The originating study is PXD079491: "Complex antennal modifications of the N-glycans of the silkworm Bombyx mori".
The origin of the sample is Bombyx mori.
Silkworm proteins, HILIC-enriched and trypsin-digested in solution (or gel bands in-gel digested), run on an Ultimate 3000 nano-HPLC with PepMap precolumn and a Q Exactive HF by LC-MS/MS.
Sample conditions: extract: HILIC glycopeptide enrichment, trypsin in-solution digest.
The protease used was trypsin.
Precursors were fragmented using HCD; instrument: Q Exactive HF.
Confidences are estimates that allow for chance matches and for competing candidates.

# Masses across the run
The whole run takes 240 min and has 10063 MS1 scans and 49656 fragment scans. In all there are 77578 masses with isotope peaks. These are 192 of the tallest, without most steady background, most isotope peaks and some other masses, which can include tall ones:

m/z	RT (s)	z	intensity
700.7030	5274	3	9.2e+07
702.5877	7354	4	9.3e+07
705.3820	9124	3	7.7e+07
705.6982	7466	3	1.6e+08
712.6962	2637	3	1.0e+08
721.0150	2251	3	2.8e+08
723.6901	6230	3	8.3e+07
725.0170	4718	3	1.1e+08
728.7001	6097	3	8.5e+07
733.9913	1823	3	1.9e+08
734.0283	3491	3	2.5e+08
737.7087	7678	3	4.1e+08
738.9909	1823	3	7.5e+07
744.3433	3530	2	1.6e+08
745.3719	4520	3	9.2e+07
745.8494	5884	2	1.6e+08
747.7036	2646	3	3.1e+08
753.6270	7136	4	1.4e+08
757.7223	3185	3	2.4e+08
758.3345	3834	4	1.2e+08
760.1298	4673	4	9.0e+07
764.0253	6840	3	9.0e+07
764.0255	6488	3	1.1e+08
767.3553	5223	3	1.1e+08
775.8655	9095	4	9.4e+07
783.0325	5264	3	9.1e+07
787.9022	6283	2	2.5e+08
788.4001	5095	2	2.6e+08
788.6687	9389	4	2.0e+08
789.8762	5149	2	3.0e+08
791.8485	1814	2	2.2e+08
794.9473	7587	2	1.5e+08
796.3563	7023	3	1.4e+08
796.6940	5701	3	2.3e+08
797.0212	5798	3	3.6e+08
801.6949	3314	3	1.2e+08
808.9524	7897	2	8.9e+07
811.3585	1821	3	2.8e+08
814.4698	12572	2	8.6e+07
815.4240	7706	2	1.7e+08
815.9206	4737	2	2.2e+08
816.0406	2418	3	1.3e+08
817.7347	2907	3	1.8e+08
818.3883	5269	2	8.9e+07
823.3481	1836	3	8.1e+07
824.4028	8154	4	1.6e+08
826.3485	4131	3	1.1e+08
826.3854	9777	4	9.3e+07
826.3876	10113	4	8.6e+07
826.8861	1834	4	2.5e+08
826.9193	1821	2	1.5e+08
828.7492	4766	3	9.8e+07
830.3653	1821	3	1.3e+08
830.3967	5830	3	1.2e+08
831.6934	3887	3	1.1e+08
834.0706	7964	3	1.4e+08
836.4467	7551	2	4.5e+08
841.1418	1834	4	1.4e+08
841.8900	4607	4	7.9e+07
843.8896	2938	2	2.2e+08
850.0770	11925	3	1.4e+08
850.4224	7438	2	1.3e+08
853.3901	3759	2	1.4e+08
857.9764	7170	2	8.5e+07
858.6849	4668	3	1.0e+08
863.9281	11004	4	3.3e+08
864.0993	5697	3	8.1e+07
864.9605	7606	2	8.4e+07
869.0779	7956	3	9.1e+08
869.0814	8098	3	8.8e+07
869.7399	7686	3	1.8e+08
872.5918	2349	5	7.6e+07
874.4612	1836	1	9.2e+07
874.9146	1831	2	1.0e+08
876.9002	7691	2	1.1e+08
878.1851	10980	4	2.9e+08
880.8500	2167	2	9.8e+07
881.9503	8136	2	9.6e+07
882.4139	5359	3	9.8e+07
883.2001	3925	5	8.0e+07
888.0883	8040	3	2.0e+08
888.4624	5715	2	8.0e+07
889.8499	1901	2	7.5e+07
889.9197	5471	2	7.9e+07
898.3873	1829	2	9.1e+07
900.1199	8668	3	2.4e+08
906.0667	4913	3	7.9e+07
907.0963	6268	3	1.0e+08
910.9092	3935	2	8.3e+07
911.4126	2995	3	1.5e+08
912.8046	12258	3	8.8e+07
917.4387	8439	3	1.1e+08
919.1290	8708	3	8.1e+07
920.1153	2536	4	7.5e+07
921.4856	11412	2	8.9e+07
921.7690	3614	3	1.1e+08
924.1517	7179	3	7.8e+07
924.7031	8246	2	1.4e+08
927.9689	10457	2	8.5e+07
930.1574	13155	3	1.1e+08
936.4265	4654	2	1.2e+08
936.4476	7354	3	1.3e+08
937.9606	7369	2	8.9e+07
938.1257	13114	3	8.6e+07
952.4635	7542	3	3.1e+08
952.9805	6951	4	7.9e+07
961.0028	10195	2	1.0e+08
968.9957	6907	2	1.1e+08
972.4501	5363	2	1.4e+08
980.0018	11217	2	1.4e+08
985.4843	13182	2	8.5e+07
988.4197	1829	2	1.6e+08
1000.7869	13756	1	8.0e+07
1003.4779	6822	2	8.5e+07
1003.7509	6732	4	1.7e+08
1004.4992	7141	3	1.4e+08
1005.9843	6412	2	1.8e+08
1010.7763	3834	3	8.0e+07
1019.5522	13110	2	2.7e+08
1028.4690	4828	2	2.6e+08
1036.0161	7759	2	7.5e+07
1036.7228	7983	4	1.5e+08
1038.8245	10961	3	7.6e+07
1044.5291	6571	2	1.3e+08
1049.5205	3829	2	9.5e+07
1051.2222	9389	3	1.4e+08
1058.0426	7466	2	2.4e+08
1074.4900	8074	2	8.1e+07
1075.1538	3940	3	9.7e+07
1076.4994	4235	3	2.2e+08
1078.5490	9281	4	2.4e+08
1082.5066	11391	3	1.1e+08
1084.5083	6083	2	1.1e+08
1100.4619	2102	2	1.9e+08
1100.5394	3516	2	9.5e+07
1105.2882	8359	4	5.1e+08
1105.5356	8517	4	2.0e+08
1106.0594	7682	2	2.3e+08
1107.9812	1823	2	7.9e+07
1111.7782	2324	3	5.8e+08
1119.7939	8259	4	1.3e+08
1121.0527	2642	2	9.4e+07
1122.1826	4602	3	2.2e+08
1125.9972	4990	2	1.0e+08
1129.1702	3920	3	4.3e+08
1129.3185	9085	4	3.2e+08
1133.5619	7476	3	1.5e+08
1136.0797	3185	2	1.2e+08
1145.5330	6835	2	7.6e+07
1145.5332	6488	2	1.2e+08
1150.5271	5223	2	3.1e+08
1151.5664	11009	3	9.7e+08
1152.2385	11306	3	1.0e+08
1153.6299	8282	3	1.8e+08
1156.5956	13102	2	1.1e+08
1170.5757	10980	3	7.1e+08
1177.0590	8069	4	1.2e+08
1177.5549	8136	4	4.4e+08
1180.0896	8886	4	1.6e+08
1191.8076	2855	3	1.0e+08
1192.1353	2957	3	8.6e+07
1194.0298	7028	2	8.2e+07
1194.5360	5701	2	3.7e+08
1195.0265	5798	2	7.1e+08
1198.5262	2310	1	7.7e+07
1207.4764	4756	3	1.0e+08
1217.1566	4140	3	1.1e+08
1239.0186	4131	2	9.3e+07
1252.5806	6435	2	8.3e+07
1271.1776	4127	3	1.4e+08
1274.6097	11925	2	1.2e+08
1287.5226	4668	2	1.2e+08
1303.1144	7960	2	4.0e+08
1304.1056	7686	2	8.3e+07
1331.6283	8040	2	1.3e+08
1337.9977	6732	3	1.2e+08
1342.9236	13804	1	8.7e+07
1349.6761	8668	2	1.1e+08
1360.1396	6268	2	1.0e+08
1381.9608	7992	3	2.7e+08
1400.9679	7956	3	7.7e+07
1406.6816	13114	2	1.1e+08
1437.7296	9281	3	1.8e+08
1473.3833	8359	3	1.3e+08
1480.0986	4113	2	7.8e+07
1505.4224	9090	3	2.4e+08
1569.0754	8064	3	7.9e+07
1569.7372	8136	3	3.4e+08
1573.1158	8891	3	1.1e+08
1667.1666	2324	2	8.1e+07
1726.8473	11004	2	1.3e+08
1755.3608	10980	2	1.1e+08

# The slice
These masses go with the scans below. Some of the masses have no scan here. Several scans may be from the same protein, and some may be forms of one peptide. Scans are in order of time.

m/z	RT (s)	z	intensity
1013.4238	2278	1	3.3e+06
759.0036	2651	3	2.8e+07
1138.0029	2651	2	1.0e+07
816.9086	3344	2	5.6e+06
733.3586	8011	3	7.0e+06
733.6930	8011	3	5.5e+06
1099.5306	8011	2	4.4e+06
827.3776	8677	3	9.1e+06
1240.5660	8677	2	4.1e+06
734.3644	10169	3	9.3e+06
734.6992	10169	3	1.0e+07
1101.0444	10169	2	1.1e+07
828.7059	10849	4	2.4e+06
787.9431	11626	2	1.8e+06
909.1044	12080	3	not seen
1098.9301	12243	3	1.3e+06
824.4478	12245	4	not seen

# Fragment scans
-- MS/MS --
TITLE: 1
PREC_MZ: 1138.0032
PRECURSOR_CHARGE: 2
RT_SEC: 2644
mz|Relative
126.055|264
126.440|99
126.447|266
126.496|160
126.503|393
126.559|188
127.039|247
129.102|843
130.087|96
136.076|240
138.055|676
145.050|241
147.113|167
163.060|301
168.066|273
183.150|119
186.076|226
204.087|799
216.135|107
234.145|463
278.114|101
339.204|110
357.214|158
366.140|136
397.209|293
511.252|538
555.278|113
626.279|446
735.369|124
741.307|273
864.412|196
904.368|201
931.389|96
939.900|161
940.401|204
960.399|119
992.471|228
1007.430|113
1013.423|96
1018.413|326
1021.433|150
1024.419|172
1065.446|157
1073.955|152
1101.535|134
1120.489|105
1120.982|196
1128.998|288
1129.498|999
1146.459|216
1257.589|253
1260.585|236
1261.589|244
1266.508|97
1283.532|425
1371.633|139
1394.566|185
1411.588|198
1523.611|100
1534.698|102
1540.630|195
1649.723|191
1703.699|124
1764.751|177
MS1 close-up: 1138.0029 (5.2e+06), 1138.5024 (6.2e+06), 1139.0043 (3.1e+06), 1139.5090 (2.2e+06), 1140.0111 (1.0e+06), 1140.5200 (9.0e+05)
Leading candidate: KVETNYEQHQNYDDNYSK (high, 99%)
Ion assignments:
- y1-18, 129.102
- y1-17, 130.087
- imm. Y, 136.076
- y1, 147.113
- y2-18, 216.135
- y2, 234.145
- int(NY), 278.114
- b3-18, 339.204
- b3, 357.214
- y3, 397.209
- y4, 511.252
- b5-17, 555.278
- y5, 626.279
- b6, 735.369
- y6, 741.307
- b7, 864.412
- y7, 904.368
- b15-17(2+), 931.389
- b15(2+), 939.900
- b15(2+)+i, 940.401
- b8, 992.471
- y8, 1018.413
- b16(2+), 1021.433
- y16(2+), 1024.419
- y17-17(2+), 1065.446
- y17(2+), 1073.955
- precursor-18(2+), 1128.998
- precursor-17(2+), 1129.498
- b10, 1257.589
- y10-17, 1266.508
- y10, 1283.532
- b11, 1371.633
- y11-17, 1394.566
- y11, 1411.588
- y12-17, 1523.611
- b12, 1534.698
- y12, 1540.630
- b13, 1649.723
- y13, 1703.699
- b14, 1764.751

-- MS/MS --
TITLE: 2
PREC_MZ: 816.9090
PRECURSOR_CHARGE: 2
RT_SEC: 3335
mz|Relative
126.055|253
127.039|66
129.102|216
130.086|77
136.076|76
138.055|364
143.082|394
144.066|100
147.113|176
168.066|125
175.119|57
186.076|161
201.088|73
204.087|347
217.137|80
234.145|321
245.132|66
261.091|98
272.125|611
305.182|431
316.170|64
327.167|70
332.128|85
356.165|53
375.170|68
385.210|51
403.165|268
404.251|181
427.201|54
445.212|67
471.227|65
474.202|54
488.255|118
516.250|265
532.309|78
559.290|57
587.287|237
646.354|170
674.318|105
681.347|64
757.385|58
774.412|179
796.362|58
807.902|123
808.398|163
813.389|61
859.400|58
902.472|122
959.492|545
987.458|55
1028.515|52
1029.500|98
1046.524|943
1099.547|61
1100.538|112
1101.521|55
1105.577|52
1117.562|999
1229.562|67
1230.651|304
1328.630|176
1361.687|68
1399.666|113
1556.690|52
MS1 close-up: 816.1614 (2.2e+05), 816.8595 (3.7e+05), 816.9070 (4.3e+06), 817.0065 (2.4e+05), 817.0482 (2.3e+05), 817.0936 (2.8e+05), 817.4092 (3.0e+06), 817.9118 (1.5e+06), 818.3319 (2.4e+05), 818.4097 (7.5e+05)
Leading candidate: AAEMLASGQQNQVASK (high, 99%)
Ion assignments:
- y1-18, 129.102
- y1-17, 130.086
- b2, 143.082
- y1, 147.113
- int(AE), 201.088
- int(ML-28), 217.137
- y2, 234.145
- int(ML), 245.132
- int(EM), 261.091
- b3, 272.125
- y3, 305.182
- int(MLA), 316.170
- int(AEM), 332.128
- a4, 375.170
- b4, 403.165
- y4, 404.251
- int(AEML), 445.212
- a5, 488.255
- b5, 516.250
- y5, 532.309
- y11(2+), 559.290
- b6, 587.287
- y6, 646.354
- b7, 674.318
- y13(2+), 681.347
- y7-17, 757.385
- y7, 774.412
- precursor-18(2+), 807.902
- precursor-17(2+), 808.398
- b9, 859.400
- y8, 902.472
- y9, 959.492
- b10, 987.458
- y10-18, 1028.515
- y10-17, 1029.500
- y10, 1046.524
- y11-18, 1099.547
- y11-17, 1100.538
- y11, 1117.562
- b12, 1229.562
- y12, 1230.651
- b13, 1328.630
- y13, 1361.687
- b14, 1399.666

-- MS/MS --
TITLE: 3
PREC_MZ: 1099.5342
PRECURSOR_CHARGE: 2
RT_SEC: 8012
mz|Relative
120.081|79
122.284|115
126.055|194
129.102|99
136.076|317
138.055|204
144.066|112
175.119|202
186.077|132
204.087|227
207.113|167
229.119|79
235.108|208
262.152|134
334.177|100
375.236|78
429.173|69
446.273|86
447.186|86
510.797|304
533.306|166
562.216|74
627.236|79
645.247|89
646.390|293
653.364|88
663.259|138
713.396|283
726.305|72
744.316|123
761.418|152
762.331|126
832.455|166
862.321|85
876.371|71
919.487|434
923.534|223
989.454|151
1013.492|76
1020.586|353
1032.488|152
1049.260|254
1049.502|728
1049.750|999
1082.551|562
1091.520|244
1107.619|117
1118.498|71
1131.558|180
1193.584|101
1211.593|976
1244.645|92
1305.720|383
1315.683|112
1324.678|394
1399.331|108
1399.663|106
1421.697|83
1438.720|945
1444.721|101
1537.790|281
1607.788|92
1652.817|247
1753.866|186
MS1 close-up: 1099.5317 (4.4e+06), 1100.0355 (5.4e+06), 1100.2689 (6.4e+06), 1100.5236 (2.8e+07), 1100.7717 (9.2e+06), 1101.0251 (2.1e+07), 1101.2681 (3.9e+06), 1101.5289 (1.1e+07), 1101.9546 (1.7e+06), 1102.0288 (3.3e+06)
Leading candidate: SFVEQYEAIVNNHQQYTK (fairly high, 90%)
Ion assignments:
- imm. F, 120.081
- y1-18, 129.102
- imm. Y, 136.076
- a2, 207.113
- b2, 235.108
- b3, 334.177
- y8, 1032.488
- b9-18, 1049.502
- y9, 1131.558
- y10, 1244.645
- y11, 1315.683
- y12, 1444.721
- y13, 1607.788
Probable co-eluting peptide: SSGGGTTDVNIEYSADLSALSR, charge 2, m/z 1100.52; its peaks: y1 175.119, y2 262.152, y3 375.236, y4 446.273, b6 447.186, y5 533.306, y6 646.390, b8 663.259, y7 761.418, b9 762.331, y8 832.455, b10 876.371, y9 919.487, b11 989.454, y10 1082.551, b12 1118.498, y11 1211.593, y12 1324.678, y13 1438.720, y14 1537.790, y15 1652.817, y16 1753.866

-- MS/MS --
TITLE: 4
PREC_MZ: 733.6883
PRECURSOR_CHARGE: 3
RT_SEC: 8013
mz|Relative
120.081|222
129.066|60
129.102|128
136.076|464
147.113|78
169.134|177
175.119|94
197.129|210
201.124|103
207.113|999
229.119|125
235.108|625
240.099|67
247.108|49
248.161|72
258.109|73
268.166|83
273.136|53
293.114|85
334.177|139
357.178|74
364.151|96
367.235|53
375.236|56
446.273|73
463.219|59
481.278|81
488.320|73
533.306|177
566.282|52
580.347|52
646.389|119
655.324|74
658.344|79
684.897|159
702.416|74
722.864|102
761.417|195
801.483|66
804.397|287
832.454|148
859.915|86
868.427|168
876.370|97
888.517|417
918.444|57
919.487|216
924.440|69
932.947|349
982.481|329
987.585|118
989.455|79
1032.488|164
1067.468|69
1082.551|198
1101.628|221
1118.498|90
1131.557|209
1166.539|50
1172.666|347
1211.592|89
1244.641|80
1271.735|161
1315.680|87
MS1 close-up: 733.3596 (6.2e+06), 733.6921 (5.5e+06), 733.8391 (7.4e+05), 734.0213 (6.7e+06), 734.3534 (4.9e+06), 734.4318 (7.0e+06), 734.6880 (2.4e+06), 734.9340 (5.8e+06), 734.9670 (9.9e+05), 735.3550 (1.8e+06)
Leading candidate: SFVEQYEAIVNNHQQYTK selected as M+1 (high, 99%)
Ion assignments:
- imm. F, 120.081
- y1-18, 129.102
- imm. Y, 136.076
- y1, 147.113
- int(VE-28), 201.124
- a2, 207.113
- int(VE), 229.119
- b2, 235.108
- int(EQ-18), 240.099
- y2, 248.161
- int(EQ), 258.109
- int(YE), 293.114
- b3, 334.177
- int(VEQ), 357.178
- int(YEA), 364.151
- b4, 463.219
- y9(2+), 566.282
- y16(3+), 655.324
- y11(2+), 658.344
- y12(2+), 722.864
- y6, 804.397
- y14-17(2+), 859.915
- y14(2+), 868.427
- y7, 918.444
- y15-17(2+), 924.440
- y15(2+), 932.947
- y16(2+), 982.481
- y8, 1032.488
- y9, 1131.557
- y10, 1244.641
- y11, 1315.680

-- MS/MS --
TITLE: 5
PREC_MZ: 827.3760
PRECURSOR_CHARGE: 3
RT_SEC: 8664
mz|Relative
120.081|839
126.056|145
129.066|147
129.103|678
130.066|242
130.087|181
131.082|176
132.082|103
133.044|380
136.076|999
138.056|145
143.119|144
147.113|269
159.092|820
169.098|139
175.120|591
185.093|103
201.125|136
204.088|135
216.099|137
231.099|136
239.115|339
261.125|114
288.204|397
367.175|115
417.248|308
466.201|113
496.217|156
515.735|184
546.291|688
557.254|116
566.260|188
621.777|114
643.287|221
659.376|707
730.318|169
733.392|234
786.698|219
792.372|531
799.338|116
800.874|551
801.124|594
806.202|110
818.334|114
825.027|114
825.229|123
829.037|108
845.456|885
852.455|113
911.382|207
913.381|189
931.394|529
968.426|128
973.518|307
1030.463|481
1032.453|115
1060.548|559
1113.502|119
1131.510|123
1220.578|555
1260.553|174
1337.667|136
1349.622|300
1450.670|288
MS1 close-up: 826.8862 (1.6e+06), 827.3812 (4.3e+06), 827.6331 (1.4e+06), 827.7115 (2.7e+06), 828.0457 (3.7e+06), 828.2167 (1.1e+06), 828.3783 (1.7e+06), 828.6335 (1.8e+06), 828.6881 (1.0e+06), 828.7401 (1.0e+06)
Leading candidate: THQEFSSNVTEC(+57.02)SQWIEELR (high, 99%)
Ion assignments:
- imm. F, 120.081
- imm. C(cam), 133.044
- imm. W, 159.092
- y1, 175.120
- int(VT), 201.125
- int(SQ), 216.099
- int(TE), 231.099
- b2, 239.115
- y2, 288.204
- b3, 367.175
- y3, 417.248
- b8(2+), 466.201
- b4, 496.217
- b9(2+), 515.735
- y4, 546.291
- b10-18(2+), 557.254
- b10(2+), 566.260
- b11-18(2+), 621.777
- b5, 643.287
- y5, 659.376
- b6, 730.318
- b7-18, 799.338
- y6, 845.456
- b15(2+), 911.382
- b8-18, 913.381
- b8, 931.394
- y7, 973.518
- b9, 1030.463
- b17(2+), 1032.453
- y8, 1060.548
- b10-18, 1113.502
- b10, 1131.510
- y9, 1220.578
- b11, 1260.553
- y10, 1349.622
- y11, 1450.670

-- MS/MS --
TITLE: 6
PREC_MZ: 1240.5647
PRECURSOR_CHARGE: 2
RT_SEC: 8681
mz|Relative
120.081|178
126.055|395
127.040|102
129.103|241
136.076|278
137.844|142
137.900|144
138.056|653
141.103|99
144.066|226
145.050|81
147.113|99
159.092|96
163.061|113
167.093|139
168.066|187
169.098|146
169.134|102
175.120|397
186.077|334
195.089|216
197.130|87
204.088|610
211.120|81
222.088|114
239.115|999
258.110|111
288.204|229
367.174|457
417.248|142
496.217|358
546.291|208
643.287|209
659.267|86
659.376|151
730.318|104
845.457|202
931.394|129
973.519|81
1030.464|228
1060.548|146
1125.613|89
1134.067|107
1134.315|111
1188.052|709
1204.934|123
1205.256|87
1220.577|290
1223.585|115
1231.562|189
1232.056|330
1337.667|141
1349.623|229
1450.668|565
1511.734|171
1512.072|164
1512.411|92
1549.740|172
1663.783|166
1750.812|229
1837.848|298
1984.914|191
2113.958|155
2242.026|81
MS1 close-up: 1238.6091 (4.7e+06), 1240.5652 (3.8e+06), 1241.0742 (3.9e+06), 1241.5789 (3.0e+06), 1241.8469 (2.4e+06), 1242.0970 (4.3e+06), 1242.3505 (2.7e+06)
The same neutral mass as scan 5, in a different charge state and at about the same time. The peaks in common include scan 5's y4, y5, y6, y7, y8, y9, y10 and y11.
Leading candidate: THQEFSSNVTEC(+57.02)SQWIEELR (high, 99%)
Ion assignments:
- imm. F, 120.081
- imm. W, 159.092
- y1, 175.120
- a2, 211.120
- b2, 239.115
- int(QE), 258.110
- y2, 288.204
- b3, 367.174
- y3, 417.248
- b4, 496.217
- y4, 546.291
- b5, 643.287
- y5, 659.376
- b6, 730.318
- y6, 845.457
- b8, 931.394
- y7, 973.519
- b9, 1030.464
- y8, 1060.548
- y9, 1220.577
- precursor-18(2+), 1231.562
- precursor-17(2+), 1232.056
- y10, 1349.623
- y11, 1450.668
- y12, 1549.740
- y13, 1663.783
- y14, 1750.812
- y15, 1837.848
- y16, 1984.914
- y17, 2113.958
- y18, 2242.026

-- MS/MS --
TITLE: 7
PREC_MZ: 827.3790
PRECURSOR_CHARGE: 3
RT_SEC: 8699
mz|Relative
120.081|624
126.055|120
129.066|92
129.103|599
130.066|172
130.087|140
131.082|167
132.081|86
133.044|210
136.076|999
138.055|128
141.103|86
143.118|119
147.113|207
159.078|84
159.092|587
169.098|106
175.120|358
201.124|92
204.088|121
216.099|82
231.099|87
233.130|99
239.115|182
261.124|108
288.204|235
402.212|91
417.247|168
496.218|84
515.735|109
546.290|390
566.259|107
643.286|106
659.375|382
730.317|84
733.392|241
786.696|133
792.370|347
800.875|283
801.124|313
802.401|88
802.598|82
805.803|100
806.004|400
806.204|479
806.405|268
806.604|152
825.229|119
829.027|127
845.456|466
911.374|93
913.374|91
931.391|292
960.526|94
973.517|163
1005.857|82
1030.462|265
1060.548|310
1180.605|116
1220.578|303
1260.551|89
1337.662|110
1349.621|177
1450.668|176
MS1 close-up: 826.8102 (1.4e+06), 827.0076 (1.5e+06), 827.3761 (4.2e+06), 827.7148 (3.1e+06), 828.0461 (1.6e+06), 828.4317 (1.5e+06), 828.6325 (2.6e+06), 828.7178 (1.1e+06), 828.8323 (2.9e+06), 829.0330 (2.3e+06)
The same neutral mass as scan 6, in a different charge state and at about the same time. The peaks in common include scan 6's y4, y5, y6, y7, y8, y9, y10 and y11.
Leading candidate: THQEFSSNVTEC(+57.02)SQWIEELR (high, 99%)
Ion assignments:
- imm. F, 120.081
- imm. C(cam), 133.044
- imm. W, 159.092
- y1, 175.120
- int(VT), 201.124
- int(SQ), 216.099
- int(TE), 231.099
- b2, 239.115
- y2, 288.204
- y3, 417.247
- b4, 496.218
- b9(2+), 515.735
- y4, 546.290
- b10(2+), 566.259
- b5, 643.286
- y5, 659.375
- b6, 730.317
- y6, 845.456
- b15(2+), 911.374
- b8, 931.391
- y7, 973.517
- b9, 1030.462
- y8, 1060.548
- y9, 1220.578
- b11, 1260.551
- y10, 1349.621
- y11, 1450.668

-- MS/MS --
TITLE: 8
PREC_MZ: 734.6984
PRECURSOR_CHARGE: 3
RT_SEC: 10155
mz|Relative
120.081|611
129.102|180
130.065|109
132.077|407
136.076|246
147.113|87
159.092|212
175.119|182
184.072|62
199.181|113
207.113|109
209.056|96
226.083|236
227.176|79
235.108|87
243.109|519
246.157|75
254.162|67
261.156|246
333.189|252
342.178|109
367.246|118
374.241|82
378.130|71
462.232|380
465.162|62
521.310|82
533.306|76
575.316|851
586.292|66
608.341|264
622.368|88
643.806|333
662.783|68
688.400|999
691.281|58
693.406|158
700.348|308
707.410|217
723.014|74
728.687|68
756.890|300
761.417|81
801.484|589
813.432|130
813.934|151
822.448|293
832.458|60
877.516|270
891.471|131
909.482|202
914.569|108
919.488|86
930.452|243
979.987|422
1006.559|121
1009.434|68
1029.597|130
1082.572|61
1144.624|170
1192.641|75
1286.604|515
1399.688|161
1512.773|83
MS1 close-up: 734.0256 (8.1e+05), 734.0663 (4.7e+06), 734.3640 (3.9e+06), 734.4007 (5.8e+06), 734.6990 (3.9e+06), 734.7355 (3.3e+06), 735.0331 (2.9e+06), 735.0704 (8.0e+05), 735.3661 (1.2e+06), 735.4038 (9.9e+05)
Leading candidate: NQVDASHQEWEGLVSFINK selected as M+1 (high, 99%)
Ion assignments:
- imm. F, 120.081
- y1-18, 129.102
- y1, 147.113
- imm. W, 159.092
- b2-17, 226.083
- b2, 243.109
- y2, 261.156
- b3, 342.178
- y3, 374.241
- y4, 521.310
- y5, 608.341
- b11(2+), 662.783
- y6, 707.410
- precursor-17(3+), 728.687
- y8, 877.516
- y16(2+), 930.452
- y17(2+), 979.987
- y9, 1006.559
- b9, 1009.434
- y10, 1192.641

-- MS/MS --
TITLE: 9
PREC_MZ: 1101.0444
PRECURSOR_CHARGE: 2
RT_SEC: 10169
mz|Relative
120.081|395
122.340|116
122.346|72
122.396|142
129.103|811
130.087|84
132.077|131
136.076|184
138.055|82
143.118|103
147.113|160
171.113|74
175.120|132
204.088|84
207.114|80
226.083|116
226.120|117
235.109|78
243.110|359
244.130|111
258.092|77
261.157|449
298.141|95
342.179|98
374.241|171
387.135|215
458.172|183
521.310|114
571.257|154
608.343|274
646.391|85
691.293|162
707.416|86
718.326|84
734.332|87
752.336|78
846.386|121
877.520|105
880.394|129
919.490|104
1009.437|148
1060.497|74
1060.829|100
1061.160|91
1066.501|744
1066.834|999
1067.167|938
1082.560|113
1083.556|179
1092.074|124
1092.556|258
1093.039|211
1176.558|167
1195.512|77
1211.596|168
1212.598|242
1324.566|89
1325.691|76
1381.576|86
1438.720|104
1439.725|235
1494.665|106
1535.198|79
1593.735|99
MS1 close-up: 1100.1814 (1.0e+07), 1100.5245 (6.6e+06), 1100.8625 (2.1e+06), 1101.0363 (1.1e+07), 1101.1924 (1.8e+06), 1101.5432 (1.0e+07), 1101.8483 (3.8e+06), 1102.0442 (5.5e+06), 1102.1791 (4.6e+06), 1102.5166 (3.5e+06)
Leading candidate: NQVDASHQEWEGLVSFINK (high, 99%)
Ion assignments:
- imm. F, 120.081
- y1-18, 129.103
- y1-17, 130.087
- y1, 147.113
- b2-17, 226.083
- b2, 243.110
- y2-17, 244.130
- y2, 261.157
- b3, 342.179
- y3, 374.241
- y4, 521.310
- y5, 608.343
- b12(2+), 691.293
- y6, 707.416
- b7-18, 734.332
- b7, 752.336
- y8, 877.520
- b8, 880.394
- b9, 1009.437
- b10, 1195.512
- b11, 1324.566
- b12, 1381.576
- b13, 1494.665
- b14, 1593.735
Probable co-eluting peptide: SSGGGTTDVNIEYSADLSALSR, charge 2, m/z 1100.53; its peaks: y1 175.120, y6 646.391, y9 919.490, y11 1211.596, y13 1438.720

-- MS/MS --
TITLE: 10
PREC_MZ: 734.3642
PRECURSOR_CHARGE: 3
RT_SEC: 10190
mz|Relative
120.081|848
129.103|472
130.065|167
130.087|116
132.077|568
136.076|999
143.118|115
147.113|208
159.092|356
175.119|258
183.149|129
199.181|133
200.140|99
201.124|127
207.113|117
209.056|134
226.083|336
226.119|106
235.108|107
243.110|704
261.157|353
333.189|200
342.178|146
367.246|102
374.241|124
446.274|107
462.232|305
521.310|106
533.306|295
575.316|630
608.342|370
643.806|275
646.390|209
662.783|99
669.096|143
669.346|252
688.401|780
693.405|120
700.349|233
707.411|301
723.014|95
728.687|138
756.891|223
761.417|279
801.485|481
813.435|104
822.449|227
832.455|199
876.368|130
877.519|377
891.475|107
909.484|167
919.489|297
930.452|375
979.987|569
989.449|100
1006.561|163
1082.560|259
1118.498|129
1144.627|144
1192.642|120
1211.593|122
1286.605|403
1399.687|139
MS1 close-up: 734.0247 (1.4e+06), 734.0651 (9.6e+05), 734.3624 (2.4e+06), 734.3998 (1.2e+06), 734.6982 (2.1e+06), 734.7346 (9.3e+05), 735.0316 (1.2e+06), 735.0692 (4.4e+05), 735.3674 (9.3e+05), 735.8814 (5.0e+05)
The same neutral mass as scan 9, in a different charge state and at about the same time. Shared peaks include that scan's b3, y1, y2, y3, y4, y5, y6 and y8.
Leading candidate: NQVDASHQEWEGLVSFINK (high, 99%)
Ion assignments:
- imm. F, 120.081
- y1-18, 129.103
- y1-17, 130.087
- y1, 147.113
- imm. W, 159.092
- b2-17, 226.083
- b2, 243.110
- y2, 261.157
- b3, 342.178
- y3, 374.241
- y4, 521.310
- y5, 608.342
- b11(2+), 662.783
- y6, 707.411
- precursor-17(3+), 728.687
- y8, 877.519
- y16(2+), 930.452
- y17(2+), 979.987
- y9, 1006.561
- y10, 1192.642
Probable co-eluting peptide: RPLPASAESFDDLLIIESAR, charge 3, m/z 734.07; its peaks: y1 175.119, y3 333.189, b3 367.246, y4 462.232, y5 575.316, y6 688.401, b7 693.405, y7 801.485, b8 822.449, b9 909.484, y10 1144.627, b12 1286.605, b13 1399.687

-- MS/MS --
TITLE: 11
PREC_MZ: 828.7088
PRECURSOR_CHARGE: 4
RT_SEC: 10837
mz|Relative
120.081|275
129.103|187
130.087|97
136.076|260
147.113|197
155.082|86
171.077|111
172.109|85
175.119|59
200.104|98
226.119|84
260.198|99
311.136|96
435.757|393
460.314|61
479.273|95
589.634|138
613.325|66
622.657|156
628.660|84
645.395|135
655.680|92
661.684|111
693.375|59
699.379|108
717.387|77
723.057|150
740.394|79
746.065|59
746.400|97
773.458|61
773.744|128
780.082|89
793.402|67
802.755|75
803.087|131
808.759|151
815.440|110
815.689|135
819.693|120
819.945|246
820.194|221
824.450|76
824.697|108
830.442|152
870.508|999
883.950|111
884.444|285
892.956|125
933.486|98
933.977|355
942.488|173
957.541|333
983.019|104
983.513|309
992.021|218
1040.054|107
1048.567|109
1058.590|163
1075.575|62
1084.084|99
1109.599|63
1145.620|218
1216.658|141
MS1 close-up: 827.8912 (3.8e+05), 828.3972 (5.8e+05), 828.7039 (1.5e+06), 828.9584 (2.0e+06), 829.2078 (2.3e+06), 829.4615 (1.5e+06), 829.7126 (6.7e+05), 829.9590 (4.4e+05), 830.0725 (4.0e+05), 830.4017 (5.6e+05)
Leading candidate: QAQGELLLEHLQHTGEVVLASTSPQGQTVIK (high, 98%)
Ion assignments:
- y1-18, 129.103
- y1-17, 130.087
- y1, 147.113
- a2, 172.109
- b2, 200.104
- int(PQ), 226.119
- y2, 260.198
- b3-17, 311.136
- y8(2+), 435.757
- y4, 460.314
- y9(2+), 479.273
- b17(3+), 628.660
- y6, 645.395
- b18(3+), 661.684
- b19(3+), 699.379
- b20(3+), 723.057
- b7, 740.394
- y7, 773.458
- y8, 870.508
- b16-18(2+), 883.950
- b16-17(2+), 884.444
- b16(2+), 892.956
- b17-18(2+), 933.486
- b17-17(2+), 933.977
- b17(2+), 942.488
- y9, 957.541
- b18-18(2+), 983.019
- b18-17(2+), 983.513
- b18(2+), 992.021
- b19-17(2+), 1040.054
- b19(2+), 1048.567
- y10, 1058.590
- b20-17(2+), 1075.575
- b20(2+), 1084.084
- y11, 1145.620
- y12, 1216.658

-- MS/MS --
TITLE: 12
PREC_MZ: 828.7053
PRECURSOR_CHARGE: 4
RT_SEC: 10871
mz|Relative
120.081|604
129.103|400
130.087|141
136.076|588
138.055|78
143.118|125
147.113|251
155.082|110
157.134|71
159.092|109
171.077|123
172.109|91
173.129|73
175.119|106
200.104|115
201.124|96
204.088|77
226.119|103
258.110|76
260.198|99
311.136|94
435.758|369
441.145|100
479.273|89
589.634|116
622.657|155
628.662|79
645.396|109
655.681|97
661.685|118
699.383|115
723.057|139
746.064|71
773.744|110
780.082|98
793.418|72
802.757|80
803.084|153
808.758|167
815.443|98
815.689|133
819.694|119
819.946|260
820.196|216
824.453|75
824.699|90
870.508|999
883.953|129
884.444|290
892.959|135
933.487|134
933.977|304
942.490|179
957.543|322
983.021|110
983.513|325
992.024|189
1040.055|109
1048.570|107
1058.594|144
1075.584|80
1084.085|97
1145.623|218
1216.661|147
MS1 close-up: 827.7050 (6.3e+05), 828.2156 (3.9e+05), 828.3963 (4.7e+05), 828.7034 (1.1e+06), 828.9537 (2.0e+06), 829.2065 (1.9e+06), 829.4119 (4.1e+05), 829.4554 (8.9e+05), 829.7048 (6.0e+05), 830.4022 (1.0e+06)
The same precursor as scan 11. Shared peaks include scan 11's y6, y8, y8(2+), y9, y9(2+), y10, y11 and y12.
Leading candidate: QAQGELLLEHLQHTGEVVLASTSPQGQTVIK (fairly high, 90%)
Ion assignments:
- y1-18, 129.103
- y1-17, 130.087
- y1, 147.113
- a2, 172.109
- int(TV-28), 173.129
- b2, 200.104
- int(TV), 201.124
- int(PQ), 226.119
- y2, 260.198
- b3-17, 311.136
- y8(2+), 435.758
- y9(2+), 479.273
- b17(3+), 628.662
- y6, 645.396
- b18(3+), 661.685
- b19(3+), 699.383
- b20(3+), 723.057
- y8, 870.508
- b16-18(2+), 883.953
- b16-17(2+), 884.444
- b16(2+), 892.959
- b17-18(2+), 933.487
- b17-17(2+), 933.977
- b17(2+), 942.490
- y9, 957.543
- b18-18(2+), 983.021
- b18-17(2+), 983.513
- b18(2+), 992.024
- b19-17(2+), 1040.055
- b19(2+), 1048.570
- y10, 1058.594
- b20(2+), 1084.085
- y11, 1145.623
- y12, 1216.661

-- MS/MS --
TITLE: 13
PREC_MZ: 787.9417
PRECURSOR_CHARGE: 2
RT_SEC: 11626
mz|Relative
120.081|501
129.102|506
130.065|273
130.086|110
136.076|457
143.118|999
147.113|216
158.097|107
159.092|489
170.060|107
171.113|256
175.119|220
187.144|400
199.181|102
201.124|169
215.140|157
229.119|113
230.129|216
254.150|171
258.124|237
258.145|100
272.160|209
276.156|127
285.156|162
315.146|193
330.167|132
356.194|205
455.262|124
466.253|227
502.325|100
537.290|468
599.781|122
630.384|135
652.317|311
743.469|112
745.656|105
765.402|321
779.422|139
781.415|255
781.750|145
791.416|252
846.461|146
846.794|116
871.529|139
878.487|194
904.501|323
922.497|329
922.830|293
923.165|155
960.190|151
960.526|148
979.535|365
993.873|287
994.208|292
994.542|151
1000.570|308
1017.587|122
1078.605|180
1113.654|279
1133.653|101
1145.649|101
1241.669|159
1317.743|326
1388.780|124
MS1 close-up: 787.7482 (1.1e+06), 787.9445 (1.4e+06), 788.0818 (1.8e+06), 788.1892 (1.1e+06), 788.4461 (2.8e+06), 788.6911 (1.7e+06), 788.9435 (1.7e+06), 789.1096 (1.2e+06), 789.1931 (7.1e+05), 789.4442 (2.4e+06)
Leading candidate: WAGFLEQIQLIEK (high, 99%)
Ion assignments:
- imm. F, 120.081
- y1-18, 129.102
- y1-17, 130.086
- y1, 147.113
- imm. W, 159.092
- a2, 230.129
- b2, 258.124
- y2-18, 258.145
- y2, 276.156
- b3, 315.146
- y4, 502.325
- y5, 630.384
- y6, 743.469
- precursor-17(2+), 779.422
- y7, 871.529
- y8, 1000.570
- y9, 1113.654
- y11, 1317.743
- y12, 1388.780

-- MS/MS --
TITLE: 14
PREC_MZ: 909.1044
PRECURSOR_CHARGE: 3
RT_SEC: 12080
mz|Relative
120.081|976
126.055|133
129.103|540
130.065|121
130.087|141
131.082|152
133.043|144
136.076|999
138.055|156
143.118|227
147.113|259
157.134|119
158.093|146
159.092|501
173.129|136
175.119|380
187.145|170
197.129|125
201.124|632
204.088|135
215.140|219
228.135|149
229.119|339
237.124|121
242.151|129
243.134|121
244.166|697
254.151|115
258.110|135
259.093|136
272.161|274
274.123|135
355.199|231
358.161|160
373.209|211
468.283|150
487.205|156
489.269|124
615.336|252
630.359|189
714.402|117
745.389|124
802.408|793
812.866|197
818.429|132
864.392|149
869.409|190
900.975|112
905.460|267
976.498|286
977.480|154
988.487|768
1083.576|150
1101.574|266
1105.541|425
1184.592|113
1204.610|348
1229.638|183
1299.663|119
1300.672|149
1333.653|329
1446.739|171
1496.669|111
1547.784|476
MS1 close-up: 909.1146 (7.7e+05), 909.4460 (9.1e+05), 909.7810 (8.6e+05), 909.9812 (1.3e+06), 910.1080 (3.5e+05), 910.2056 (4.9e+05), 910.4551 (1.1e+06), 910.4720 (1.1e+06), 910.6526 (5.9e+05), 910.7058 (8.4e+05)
Leading candidate: DLEEWVEATHNTAQLWGDVNLER (high, 99%)
Ion assignments:
- y1-17, 158.093
- imm. W, 159.092
- y1, 175.119
- a2, 201.124
- b2, 229.119
- b3, 358.161
- b4, 487.205
- y5, 630.359
- y6, 745.389
- y7, 802.408
- b14(2+), 812.866
- b15(2+), 869.409
- y17(2+), 977.480
- y8, 988.487
- y9, 1101.574
- y10, 1229.638
- y11, 1300.672
- b13, 1496.669

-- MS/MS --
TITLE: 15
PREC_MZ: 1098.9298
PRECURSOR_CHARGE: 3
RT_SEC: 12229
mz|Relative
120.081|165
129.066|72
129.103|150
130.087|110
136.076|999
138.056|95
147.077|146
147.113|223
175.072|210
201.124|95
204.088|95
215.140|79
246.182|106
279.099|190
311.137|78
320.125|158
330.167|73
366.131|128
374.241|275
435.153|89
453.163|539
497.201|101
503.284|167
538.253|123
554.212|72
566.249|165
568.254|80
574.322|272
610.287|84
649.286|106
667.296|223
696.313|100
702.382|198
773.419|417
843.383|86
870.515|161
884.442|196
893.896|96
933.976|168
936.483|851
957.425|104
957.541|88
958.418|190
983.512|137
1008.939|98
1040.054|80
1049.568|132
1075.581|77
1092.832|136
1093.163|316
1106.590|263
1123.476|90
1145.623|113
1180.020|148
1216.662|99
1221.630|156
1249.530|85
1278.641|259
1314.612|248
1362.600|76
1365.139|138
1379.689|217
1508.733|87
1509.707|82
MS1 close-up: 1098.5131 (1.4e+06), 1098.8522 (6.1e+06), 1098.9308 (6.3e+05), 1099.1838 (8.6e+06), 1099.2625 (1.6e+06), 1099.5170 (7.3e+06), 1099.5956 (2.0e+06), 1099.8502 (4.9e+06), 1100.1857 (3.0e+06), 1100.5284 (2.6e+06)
Compared with scan 12, this peptide measures about 17.02 Da lighter. The peaks in common include that scan's y1, y8, y9, y11 and y12. Moved by the same mass, divided by the ion's charge: scan 12's b16(2+) to 884.442, b17(2+) to 933.976, b18(2+) to 983.512, b19(2+) to 1040.054, b20(2+) to 1075.581.
Leading candidate: (-17.03)-QAQGELLLEHLQHTGEVVLASTSPQGQTVIK (fairly high, 90%)
Ion assignments:
- y1-18, 129.103
- y1-17, 130.087
- y1, 147.113
- b3, 311.137
- b5, 497.201
- b6, 610.287
- y8, 870.515
- b16(2+), 884.442
- b17(2+), 933.976
- y9, 957.541
- b18(2+), 983.512
- b19(2+), 1040.054
- b20(2+), 1075.581
- y11, 1145.623
- y12, 1216.662

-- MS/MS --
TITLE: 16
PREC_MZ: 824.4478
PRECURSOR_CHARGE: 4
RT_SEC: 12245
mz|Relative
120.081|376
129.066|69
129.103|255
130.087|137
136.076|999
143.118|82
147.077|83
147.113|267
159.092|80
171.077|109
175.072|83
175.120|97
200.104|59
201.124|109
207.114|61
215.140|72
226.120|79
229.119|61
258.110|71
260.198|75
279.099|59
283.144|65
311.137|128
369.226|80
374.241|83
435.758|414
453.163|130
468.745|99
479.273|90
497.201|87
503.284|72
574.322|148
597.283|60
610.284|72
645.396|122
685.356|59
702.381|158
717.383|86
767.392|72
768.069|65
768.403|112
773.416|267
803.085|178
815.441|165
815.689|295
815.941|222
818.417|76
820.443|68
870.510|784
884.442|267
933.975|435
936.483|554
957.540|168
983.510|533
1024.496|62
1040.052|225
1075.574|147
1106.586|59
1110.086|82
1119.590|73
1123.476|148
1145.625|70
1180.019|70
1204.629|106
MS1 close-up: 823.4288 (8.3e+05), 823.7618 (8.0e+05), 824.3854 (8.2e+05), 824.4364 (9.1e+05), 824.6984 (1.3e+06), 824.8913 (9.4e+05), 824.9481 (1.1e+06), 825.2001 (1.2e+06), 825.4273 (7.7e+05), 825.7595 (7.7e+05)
Same neutral mass as scan 15, in a different charge state and at about the same time. The peaks in common include scan 15's b17(2+), b18(2+), b19(2+), b20(2+), y1, y8, y9 and y11.
Leading candidate: (-17.03)-QAQGELLLEHLQHTGEVVLASTSPQGQTVIK (fairly high, 90%)
Ion assignments:
- y1-18, 129.103
- y1-17, 130.087
- y1, 147.113
- int(AQ), 200.104
- int(TV), 201.124
- int(PQ), 226.120
- int(EV), 229.119
- y2, 260.198
- a3, 283.144
- b3, 311.137
- y8(2+), 435.758
- y9(2+), 479.273
- b5, 497.201
- b6, 610.284
- y6, 645.396
- b20(3+), 717.383
- y23(3+), 820.443
- y8, 870.510
- b16(2+), 884.442
- b17(2+), 933.975
- y9, 957.540
- b18(2+), 983.510
- b19(2+), 1040.052
- b20(2+), 1075.574
- b21-18(2+), 1110.086
- y11, 1145.625

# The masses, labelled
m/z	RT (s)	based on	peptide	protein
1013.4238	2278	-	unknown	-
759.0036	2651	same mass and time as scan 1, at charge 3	KVETNYEQHQNYDDNYSK	Nesprin-1 (A0A8R2LZE5)
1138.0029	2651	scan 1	KVETNYEQHQNYDDNYSK	Nesprin-1 (A0A8R2LZE5)
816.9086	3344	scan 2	AAEMLASGQQNQVASK	Nesprin-1 (A0A8R2LZE5)
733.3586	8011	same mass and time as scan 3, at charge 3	SFVEQYEAIVNNHQQYTK	Nesprin-1 (A0A8R2LZE5)
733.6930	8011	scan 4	SFVEQYEAIVNNHQQYTK selected as M+1	Nesprin-1 (A0A8R2LZE5)
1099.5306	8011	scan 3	SFVEQYEAIVNNHQQYTK	Nesprin-1 (A0A8R2LZE5)
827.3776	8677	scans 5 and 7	THQEFSSNVTEC(+57.02)SQWIEELR	Nesprin-1 (A0A8R2LZE5)
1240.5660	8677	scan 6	THQEFSSNVTEC(+57.02)SQWIEELR	Nesprin-1 (A0A8R2LZE5)
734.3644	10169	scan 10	NQVDASHQEWEGLVSFINK	Nesprin-1 (A0A8R2LZE5)
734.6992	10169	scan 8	NQVDASHQEWEGLVSFINK selected as M+1	Nesprin-1 (A0A8R2LZE5)
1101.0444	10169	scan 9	NQVDASHQEWEGLVSFINK	Nesprin-1 (A0A8R2LZE5)
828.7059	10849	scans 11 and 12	QAQGELLLEHLQHTGEVVLASTSPQGQTVIK	Nesprin-1 (A0A8R2LZE5)
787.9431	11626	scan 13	WAGFLEQIQLIEK	Nesprin-1 (A0A8R2LZE5)
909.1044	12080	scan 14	DLEEWVEATHNTAQLWGDVNLER	Nesprin-1 (A0A8R2LZE5)
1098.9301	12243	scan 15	(-17.03)-QAQGELLLEHLQHTGEVVLASTSPQGQTVIK	Nesprin-1 (A0A8R2LZE5)
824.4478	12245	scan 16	(-17.03)-QAQGELLLEHLQHTGEVVLASTSPQGQTVIK	Nesprin-1 (A0A8R2LZE5)

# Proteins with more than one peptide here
- Scans 1, 2, 3, 4, 5, 6, 7, 8, 9, 10, 11, 12, 13, 14, 15 and 16: 8 peptides of Nesprin-1 (A0A8R2LZE5). These scans cover residues 4273-4290, 4294-4316, 4364-4382, 4497-4516, 4608-4620, 4670-4685, 4763-4793 and 4923-4940 of its 16960 residues.